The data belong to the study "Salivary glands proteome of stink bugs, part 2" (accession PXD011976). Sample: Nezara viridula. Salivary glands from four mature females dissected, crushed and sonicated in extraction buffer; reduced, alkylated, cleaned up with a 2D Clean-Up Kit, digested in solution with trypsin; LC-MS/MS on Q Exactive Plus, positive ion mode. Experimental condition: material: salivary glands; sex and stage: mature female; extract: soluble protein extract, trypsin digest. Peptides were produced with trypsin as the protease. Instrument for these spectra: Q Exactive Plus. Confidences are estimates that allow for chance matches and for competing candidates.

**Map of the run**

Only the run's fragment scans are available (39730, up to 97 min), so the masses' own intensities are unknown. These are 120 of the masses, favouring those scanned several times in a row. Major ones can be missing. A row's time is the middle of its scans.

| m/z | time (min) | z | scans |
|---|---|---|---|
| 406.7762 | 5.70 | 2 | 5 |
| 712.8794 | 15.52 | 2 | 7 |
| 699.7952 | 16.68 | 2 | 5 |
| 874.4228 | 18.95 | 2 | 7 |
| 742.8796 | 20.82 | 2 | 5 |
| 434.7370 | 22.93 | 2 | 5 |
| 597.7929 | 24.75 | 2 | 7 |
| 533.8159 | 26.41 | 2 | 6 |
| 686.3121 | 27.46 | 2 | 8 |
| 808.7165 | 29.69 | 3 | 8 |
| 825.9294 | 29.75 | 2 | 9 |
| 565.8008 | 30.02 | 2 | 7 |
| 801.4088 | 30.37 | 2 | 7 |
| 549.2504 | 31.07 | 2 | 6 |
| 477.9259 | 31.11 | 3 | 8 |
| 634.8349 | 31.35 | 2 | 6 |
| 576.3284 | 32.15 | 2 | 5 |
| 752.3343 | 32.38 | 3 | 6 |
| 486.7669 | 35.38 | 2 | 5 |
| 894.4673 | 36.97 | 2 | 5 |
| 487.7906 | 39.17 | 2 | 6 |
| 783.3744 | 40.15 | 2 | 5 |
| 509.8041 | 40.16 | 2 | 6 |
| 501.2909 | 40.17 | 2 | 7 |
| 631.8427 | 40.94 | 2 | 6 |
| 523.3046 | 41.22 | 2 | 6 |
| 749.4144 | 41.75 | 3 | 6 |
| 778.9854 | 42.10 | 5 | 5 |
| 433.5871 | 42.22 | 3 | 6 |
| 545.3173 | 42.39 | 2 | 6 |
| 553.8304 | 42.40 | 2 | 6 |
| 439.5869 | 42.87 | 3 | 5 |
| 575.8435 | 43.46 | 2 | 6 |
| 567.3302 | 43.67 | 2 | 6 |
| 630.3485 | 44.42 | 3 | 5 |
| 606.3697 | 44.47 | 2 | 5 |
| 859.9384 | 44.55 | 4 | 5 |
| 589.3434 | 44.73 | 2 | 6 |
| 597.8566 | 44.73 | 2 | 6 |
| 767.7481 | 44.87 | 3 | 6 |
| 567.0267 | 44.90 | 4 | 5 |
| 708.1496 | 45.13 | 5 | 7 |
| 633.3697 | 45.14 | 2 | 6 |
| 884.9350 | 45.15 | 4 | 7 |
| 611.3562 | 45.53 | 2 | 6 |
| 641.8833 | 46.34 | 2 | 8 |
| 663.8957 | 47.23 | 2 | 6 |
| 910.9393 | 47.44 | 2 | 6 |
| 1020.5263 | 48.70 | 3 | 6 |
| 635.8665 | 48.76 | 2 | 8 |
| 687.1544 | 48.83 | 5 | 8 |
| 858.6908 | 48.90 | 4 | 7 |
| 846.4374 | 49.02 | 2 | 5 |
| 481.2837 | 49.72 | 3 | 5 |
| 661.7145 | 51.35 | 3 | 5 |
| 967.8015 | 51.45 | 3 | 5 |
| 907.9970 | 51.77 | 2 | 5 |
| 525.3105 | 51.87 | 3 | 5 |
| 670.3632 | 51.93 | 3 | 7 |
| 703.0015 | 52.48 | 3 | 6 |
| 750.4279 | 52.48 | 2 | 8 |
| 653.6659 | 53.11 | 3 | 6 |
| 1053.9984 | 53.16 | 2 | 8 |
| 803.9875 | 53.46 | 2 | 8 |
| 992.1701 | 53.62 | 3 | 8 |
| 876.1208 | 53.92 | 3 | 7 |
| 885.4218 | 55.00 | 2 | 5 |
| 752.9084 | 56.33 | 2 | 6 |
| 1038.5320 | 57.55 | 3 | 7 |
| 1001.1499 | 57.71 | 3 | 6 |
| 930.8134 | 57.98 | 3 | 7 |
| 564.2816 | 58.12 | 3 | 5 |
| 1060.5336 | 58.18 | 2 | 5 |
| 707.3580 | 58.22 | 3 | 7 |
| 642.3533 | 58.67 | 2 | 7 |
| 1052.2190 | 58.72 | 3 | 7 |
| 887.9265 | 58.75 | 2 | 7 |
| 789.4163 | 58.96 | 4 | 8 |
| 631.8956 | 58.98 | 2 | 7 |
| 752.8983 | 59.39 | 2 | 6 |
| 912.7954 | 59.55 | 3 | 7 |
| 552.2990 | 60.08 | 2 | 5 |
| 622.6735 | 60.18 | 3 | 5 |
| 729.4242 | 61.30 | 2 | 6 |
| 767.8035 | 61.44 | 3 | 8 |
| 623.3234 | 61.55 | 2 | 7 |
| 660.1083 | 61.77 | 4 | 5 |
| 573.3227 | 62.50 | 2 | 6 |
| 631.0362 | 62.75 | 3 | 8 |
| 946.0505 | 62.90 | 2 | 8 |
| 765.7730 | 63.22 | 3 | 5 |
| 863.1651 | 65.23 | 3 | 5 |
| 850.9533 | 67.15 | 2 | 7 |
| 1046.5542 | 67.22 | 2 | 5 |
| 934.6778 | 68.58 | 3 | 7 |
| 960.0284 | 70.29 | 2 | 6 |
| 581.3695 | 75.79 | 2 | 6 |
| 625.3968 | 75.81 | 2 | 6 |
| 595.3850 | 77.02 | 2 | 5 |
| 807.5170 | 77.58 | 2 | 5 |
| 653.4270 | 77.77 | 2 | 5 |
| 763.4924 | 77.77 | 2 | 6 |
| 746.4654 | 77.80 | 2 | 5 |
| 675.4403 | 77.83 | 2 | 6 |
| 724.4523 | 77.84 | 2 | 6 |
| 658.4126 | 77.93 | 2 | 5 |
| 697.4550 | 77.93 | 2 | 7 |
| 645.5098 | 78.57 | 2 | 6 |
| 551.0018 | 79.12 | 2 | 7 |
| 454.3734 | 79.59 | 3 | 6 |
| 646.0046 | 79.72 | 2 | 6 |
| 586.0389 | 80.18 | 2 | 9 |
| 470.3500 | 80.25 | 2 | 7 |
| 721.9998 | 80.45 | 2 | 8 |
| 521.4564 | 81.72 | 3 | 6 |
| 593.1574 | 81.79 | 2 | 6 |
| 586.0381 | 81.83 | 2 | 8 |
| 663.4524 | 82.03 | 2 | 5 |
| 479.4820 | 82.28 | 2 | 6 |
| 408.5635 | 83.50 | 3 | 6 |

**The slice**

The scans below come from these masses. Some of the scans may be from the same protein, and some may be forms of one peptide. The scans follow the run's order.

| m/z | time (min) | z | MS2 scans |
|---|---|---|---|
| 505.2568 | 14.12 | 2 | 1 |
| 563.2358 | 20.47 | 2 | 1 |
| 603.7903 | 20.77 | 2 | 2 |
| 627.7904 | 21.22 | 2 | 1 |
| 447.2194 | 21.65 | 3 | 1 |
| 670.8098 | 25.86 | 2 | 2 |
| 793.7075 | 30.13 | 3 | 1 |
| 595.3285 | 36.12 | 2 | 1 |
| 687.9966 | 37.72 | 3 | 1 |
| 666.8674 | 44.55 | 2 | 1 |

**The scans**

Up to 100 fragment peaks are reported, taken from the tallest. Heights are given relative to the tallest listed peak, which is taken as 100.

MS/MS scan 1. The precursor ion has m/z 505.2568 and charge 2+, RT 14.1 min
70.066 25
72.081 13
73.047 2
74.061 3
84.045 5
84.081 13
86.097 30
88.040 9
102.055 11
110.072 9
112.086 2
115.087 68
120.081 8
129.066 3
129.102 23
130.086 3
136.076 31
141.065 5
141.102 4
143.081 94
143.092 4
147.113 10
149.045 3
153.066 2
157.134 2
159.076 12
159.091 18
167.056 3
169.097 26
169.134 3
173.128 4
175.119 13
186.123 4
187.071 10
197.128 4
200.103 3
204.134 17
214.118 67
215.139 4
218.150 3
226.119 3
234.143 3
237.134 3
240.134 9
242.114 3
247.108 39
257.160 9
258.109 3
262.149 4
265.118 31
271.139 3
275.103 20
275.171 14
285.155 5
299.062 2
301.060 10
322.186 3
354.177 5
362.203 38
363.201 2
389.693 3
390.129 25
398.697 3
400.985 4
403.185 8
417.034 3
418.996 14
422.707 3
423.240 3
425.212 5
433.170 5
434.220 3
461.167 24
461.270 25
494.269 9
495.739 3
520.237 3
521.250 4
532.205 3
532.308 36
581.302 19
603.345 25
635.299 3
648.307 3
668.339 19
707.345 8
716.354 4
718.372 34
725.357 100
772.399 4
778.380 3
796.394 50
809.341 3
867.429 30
Matched peaks: [(175.119, "y1"), (322.186, "y2"), (423.240, "y3"), (494.269, "y4"), (581.302, "y5"), (668.339, "y6"), (725.357, "y7"), (796.394, "y8"), (398.697, "y8^2+"), (867.429, "y9"), (434.220, "y9^2+"), (143.081, "b2"), (214.118, "b3"), (285.155, "b4"), (707.345, "y7-18"), (354.177, "y7-18^2+"), (778.380, "y8-18"), (389.693, "y8-18^2+"), (425.212, "y9-18^2+"), (115.087, "a2"), (186.123, "a3"), (257.160, "a4"), (129.066, "AG internal"), (141.065, "SA-18 internal"), (159.076, "SA internal"), (200.103, "AAG internal"), (271.139, "AAAG internal"), (74.061, "imm. T"), (112.086, "imm. R-17"), (120.081, "imm. F")]
Proposed peptide: AAAAGSSATFR [very strong, 99%]
Looks chimeric with: EYDAAVSAGK/2 at m/z 505.74, with y1 147.113, y2 204.134, y3 275.171, y4 362.203, y5 461.270, y6 532.308, y7 603.345, y8 718.372

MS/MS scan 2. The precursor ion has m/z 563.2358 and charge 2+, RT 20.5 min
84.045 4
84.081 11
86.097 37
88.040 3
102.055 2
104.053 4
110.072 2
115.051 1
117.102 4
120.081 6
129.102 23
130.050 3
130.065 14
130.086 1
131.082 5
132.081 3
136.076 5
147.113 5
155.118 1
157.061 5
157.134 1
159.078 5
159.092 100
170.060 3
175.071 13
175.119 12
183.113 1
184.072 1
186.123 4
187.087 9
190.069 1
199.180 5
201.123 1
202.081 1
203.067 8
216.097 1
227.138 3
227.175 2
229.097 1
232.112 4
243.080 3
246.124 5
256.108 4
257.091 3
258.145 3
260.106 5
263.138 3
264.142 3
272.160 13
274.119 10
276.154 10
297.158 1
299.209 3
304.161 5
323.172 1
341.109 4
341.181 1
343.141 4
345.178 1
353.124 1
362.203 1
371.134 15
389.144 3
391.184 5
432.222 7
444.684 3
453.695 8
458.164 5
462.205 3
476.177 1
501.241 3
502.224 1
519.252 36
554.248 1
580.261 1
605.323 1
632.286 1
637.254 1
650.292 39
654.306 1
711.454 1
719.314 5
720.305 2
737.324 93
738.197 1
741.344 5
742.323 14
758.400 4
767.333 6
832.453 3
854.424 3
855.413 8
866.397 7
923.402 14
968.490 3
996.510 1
Matched peaks: [(175.119, "y1"), (304.161, "y2"), (432.222, "y3"), (519.252, "y4"), (650.292, "y5"), (737.324, "y6"), (923.402, "y7"), (462.205, "y7^2+"), (203.067, "b2"), (389.144, "b3"), (476.177, "b4"), (501.241, "y4-18"), (502.224, "y4-17"), (632.286, "y5-18"), (719.314, "y6-18"), (453.695, "y7-17^2+"), (371.134, "b3-18"), (458.164, "b4-18"), (88.040, "a1"), (175.071, "a2"), (216.097, "SQ internal"), (246.124, "SW-28 internal"), (256.108, "SW-18 internal"), (274.119, "SW internal"), (84.045, "imm. E-18"), (102.055, "imm. E"), (104.053, "imm. M"), (159.092, "imm. W")]
Proposed peptide: DSWSMSQER [very strong, 99%]
Looks chimeric with: SAIISTYNEK/2 at m/z 563.29, with y1 147.113, b2 159.078, b3 272.160, y2 276.154, y5 654.306, y6 741.344, y7 854.424

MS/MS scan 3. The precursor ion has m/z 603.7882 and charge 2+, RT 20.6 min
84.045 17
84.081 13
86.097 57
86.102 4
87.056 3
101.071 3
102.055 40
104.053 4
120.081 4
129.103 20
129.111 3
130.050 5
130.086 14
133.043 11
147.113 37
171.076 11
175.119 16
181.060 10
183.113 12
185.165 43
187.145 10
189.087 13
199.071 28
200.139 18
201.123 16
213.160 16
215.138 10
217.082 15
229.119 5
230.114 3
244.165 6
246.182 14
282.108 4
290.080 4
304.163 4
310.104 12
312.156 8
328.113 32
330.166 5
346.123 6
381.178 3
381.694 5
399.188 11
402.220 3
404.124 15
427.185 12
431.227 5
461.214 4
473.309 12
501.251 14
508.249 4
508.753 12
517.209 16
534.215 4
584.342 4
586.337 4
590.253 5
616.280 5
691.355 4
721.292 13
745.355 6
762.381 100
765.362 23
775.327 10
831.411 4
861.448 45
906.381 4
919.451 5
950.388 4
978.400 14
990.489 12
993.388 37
Matched peaks: [(147.113, "y1"), (246.182, "y2"), (473.309, "y4"), (762.381, "y6"), (381.694, "y6^2+"), (861.448, "y7"), (431.227, "y7^2+"), (990.489, "y8"), (217.082, "b2"), (346.123, "b3"), (129.103, "y1-18"), (130.086, "y1-17"), (584.342, "y5-18"), (745.355, "y6-17"), (199.071, "b2-18"), (328.113, "b3-18"), (427.185, "b4-18"), (102.055, "a1"), (189.087, "a2"), (185.165, "LV-28 internal"), (201.123, "EV-28 internal"), (213.160, "LV internal"), (229.119, "EV internal"), (290.080, "C[Carbamidomethyl]E internal"), (404.124, "C[Carbamidomethyl]EN internal"), (517.209, "C[Carbamidomethyl]ENL internal"), (84.045, "imm. E-18"), (84.081, "imm. K-17"), (86.097, "imm. L/I"), (87.056, "imm. N"), (133.043, "imm. C(cam)")]
Proposed peptide: ESEVC[Carbamidomethyl]ENLVK [very strong, 99%]

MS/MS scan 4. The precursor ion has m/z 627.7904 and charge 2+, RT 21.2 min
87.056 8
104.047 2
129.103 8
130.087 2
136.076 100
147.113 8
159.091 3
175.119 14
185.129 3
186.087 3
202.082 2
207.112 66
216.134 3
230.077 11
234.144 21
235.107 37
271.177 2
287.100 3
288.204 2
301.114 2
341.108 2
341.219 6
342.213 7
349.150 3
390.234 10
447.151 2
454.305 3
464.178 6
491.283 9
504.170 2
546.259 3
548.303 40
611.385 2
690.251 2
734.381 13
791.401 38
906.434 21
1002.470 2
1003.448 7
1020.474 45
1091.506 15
Matched peaks: [(147.113, "y1"), (234.144, "y2"), (390.234, "y4"), (491.283, "y5"), (548.303, "y6"), (734.381, "y7"), (791.401, "y8"), (906.434, "y9"), (1020.474, "y10"), (1091.506, "y11"), (546.259, "y11^2+"), (235.107, "b2"), (349.150, "b3"), (464.178, "b4"), (129.103, "y1-18"), (130.087, "y1-17"), (216.134, "y2-18"), (1002.470, "y10-18"), (1003.448, "y10-17"), (447.151, "b4-17"), (504.170, "b5-17"), (690.251, "b6-17"), (207.112, "a2"), (186.087, "AN internal"), (202.082, "ND-28 internal"), (230.077, "ND internal"), (287.100, "NDG internal"), (301.114, "AND internal"), (87.056, "imm. N"), (136.076, "imm. Y"), (159.091, "imm. W")]
Proposed peptide: YANDGWGTGVSK [very strong, 99%]

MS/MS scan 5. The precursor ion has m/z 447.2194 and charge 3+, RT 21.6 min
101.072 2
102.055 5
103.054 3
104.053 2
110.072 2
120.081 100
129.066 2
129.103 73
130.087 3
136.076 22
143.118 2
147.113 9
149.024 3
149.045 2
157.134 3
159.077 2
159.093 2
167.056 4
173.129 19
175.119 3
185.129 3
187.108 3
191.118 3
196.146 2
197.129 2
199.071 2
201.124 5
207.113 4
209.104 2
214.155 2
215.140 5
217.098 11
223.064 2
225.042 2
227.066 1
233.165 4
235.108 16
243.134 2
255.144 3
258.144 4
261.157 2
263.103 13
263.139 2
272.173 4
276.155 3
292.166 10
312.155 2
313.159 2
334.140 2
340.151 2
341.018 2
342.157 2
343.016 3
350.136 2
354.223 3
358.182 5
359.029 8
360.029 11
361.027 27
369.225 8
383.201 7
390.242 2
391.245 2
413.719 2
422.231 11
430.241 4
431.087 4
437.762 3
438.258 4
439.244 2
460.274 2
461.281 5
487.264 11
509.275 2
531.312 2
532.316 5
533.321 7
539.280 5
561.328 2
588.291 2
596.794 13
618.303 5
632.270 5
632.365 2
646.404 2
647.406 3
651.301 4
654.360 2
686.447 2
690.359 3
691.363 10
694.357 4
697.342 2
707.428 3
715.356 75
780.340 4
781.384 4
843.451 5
Matched peaks: [(175.119, "y1"), (272.173, "y2"), (430.241, "y4"), (487.264, "y5"), (618.303, "y6"), (715.356, "y7"), (358.182, "y7^2+"), (843.451, "y8"), (422.231, "y8^2+"), (539.280, "y10^2+"), (596.794, "y11^2+"), (263.103, "b2"), (334.140, "b3"), (255.144, "y2-17"), (207.113, "y4-17^2+"), (697.342, "y7-18"), (413.719, "y8-17^2+"), (235.108, "a2"), (159.077, "SA internal"), (292.166, "YK internal"), (350.136, "DAY internal"), (104.053, "imm. M"), (120.081, "imm. F"), (136.076, "imm. Y")]
Proposed peptide: FDAYKPMGSAPR [very strong, 99%]

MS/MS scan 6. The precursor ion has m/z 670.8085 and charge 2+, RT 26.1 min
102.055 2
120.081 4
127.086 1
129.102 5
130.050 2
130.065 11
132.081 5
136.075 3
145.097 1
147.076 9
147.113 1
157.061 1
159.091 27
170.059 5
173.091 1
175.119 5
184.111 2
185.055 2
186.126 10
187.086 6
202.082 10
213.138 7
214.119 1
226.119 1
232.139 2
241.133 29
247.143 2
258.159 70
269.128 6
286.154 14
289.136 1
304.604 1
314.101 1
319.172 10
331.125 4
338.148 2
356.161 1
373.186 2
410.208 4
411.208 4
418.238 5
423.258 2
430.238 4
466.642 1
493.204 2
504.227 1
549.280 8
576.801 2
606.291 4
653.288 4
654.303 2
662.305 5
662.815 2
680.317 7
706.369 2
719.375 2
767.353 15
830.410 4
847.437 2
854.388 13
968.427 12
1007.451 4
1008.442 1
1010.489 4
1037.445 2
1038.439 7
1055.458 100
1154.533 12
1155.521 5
Matched peaks: [(175.119, "y1"), (232.139, "y2"), (319.172, "y3"), (418.238, "y4"), (549.280, "y5"), (680.317, "y6"), (767.353, "y7"), (854.388, "y8"), (968.427, "y9"), (1055.458, "y10"), (1154.533, "y11"), (286.154, "b2"), (373.186, "b3"), (1037.445, "y10-18"), (1038.439, "y10-17"), (258.159, "a2"), (202.082, "SN internal"), (159.091, "imm. W")]
Proposed peptide: WVSNSSMMVSGR [very strong, 99%]

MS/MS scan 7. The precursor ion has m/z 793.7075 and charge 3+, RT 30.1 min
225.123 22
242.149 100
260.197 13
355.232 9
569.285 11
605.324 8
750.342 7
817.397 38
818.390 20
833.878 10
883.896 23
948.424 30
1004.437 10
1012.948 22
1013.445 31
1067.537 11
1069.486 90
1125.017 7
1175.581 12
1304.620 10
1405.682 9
Matched peaks: [(260.197, "y2"), (817.397, "y7"), (1175.581, "y10"), (1304.620, "y11"), (1405.682, "y12"), (883.896, "y15^2+"), (948.424, "y16^2+"), (1012.948, "y17^2+"), (1069.486, "y18^2+"), (242.149, "b2"), (355.232, "b3"), (1004.437, "y17-17^2+"), (1125.017, "y19-17^2+"), (225.123, "b2-17"), (1013.445, "y17^2+ isotope")]
Proposed peptide: LQLEETMETETEKPDESEIK [very strong, 99%]

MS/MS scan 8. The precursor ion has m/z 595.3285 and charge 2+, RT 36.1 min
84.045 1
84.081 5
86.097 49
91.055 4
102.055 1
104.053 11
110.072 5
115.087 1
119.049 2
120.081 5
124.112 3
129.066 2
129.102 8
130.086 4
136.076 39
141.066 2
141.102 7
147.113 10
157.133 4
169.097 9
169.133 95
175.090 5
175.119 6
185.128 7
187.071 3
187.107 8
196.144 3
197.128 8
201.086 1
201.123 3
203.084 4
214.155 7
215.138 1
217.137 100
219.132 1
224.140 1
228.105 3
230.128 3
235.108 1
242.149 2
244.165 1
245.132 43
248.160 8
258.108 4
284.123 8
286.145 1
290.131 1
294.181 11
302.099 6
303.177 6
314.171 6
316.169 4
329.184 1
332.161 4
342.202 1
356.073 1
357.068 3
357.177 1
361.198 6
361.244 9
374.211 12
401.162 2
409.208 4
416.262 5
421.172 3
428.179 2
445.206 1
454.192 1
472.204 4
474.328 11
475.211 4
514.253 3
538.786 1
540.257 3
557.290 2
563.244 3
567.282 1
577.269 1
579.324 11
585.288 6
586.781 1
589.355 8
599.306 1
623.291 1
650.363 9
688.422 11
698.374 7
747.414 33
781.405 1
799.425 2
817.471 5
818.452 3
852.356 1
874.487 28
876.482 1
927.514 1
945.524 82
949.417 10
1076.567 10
Matched peaks: [(147.113, "y1"), (248.160, "y2"), (361.244, "y3"), (474.328, "y4"), (589.355, "y5"), (688.422, "y6"), (817.471, "y7"), (874.487, "y8"), (945.524, "y9"), (1076.567, "y10"), (538.786, "y10^2+"), (245.132, "b2"), (316.169, "b3"), (129.102, "y1-18"), (130.086, "y1-17"), (927.514, "y9-18"), (217.137, "a2"), (129.066, "AG internal"), (175.090, "MA-28 internal"), (187.071, "GE internal"), (197.128, "LT-18 internal"), (203.084, "MA internal"), (215.138, "LT internal"), (258.108, "AGE internal"), (342.202, "DLL internal"), (357.177, "AGEV internal"), (84.045, "imm. E-18"), (84.081, "imm. K-17"), (86.097, "imm. L/I"), (102.055, "imm. E"), (104.053, "imm. M")]
Proposed peptide: LMAGEVDLLTK [very strong, 99%]
Looks chimeric with: LAEMPADSGYPAYLGAR/3 at m/z 594.62, with y1 175.119, b2 185.128, y3 303.177, b3 314.171, y4 416.262, y5 579.324, y6 650.363, y7 747.414

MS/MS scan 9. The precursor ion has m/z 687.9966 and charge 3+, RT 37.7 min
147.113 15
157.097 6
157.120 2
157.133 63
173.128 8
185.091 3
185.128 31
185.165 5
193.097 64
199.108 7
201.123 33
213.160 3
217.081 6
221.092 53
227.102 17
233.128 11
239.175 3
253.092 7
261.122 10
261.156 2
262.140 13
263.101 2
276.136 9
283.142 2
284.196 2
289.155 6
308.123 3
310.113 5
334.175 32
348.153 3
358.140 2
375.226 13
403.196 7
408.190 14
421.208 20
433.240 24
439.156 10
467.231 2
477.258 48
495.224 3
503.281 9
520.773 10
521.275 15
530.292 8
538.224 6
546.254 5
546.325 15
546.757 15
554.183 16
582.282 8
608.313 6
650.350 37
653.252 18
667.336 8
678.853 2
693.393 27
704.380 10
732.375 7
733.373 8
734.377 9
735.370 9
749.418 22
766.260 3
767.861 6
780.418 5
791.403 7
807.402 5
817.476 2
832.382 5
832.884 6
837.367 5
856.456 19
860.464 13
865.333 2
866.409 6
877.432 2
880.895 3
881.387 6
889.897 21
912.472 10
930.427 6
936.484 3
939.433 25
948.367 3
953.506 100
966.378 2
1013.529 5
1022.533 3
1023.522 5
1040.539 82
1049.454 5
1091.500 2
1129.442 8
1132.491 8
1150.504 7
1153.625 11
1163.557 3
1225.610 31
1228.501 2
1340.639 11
Matched peaks: [(147.113, "y1"), (262.140, "y2"), (375.226, "y3"), (503.281, "y4"), (650.350, "y5"), (749.418, "y6"), (912.472, "y7"), (1013.529, "y8"), (1225.610, "y10"), (1340.639, "y11"), (767.861, "y13^2+"), (832.382, "y14^2+"), (889.897, "y15^2+"), (939.433, "y16^2+"), (185.128, "b2"), (284.196, "b3"), (837.367, "b8"), (1049.454, "b10"), (1150.504, "b11"), (880.895, "y15-18^2+"), (881.387, "y15-17^2+"), (930.427, "y16-18^2+"), (1132.491, "b11-18"), (157.133, "a2"), (310.113, "GHD internal"), (439.156, "DEGH internal"), (832.884, "y14^2+ isotope")]
Proposed peptide: ALVDEGHDPDTYVFQIDK [very strong, 99%]

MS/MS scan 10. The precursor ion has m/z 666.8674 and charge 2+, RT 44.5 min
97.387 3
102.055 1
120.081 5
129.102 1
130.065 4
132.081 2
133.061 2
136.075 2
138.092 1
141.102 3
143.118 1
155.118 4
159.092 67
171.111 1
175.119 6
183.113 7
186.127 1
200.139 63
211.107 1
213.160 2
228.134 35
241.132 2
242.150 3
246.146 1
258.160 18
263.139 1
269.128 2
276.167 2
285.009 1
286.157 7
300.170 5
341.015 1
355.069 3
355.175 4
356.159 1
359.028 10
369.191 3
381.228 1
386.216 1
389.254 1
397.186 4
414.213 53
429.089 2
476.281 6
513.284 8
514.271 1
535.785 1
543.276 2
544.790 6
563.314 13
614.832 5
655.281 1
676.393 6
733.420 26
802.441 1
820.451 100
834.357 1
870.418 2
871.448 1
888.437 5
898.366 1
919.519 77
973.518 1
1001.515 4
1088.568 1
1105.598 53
Matched peaks: [(175.119, "y1"), (276.167, "y2"), (389.254, "y3"), (476.281, "y4"), (563.314, "y5"), (676.393, "y6"), (733.420, "y7"), (820.451, "y8"), (919.519, "y9"), (1105.598, "y10"), (228.134, "b2"), (414.213, "b3"), (513.284, "b4"), (802.441, "y8-18"), (1088.568, "y10-17"), (544.790, "y10-17^2+"), (211.107, "b2-17"), (397.186, "b3-17"), (200.139, "a2"), (386.216, "a3"), (143.118, "GL-28 internal"), (171.111, "GL internal"), (258.160, "WV-28 internal"), (286.157, "WV internal"), (300.170, "LW internal"), (159.092, "imm. W")]
Proposed peptide: NLWVSGLSSITR [very strong, 99%]

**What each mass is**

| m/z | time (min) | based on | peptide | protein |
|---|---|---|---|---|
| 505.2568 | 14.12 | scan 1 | AAAAGSSATFR | SAFB-like transcription modulator (A0A9P0E195) |
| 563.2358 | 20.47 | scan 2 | DSWSMSQER | SAFB-like transcription modulator (A0A9P0E195) |
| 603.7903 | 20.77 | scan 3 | ESEVC[Carbamidomethyl]ENLVK | SAFB-like transcription modulator (A0A9P0E195) |
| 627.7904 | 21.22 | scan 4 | YANDGWGTGVSK | SAFB-like transcription modulator (A0A9P0E195) |
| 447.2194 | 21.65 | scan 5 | FDAYKPMGSAPR | SAFB-like transcription modulator (A0A9P0E195) |
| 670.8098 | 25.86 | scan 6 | WVSNSSMMVSGR | SAFB-like transcription modulator (A0A9P0E195) |
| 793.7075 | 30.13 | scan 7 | LQLEETMETETEKPDESEIK | SAFB-like transcription modulator (A0A9P0E195) |
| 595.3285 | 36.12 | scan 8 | LMAGEVDLLTK | SAFB-like transcription modulator (A0A9P0E195) |
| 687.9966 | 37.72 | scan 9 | ALVDEGHDPDTYVFQIDK | SAFB-like transcription modulator (A0A9P0E195) |
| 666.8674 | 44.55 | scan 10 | NLWVSGLSSITR | SAFB-like transcription modulator (A0A9P0E195) |

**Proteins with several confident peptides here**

- Scans 1, 2, 3, 4, 5, 6, 7, 8, 9 and 10: 10 peptides of SAFB-like transcription modulator (NEZAVI_LOCUS1727, A0A9P0E195). These scans cover residues 42-59, 104-113, 202-221, 315-325, 376-387, 762-772, 807-818, 830-838, 855-866 and 898-909 of its 911 residues.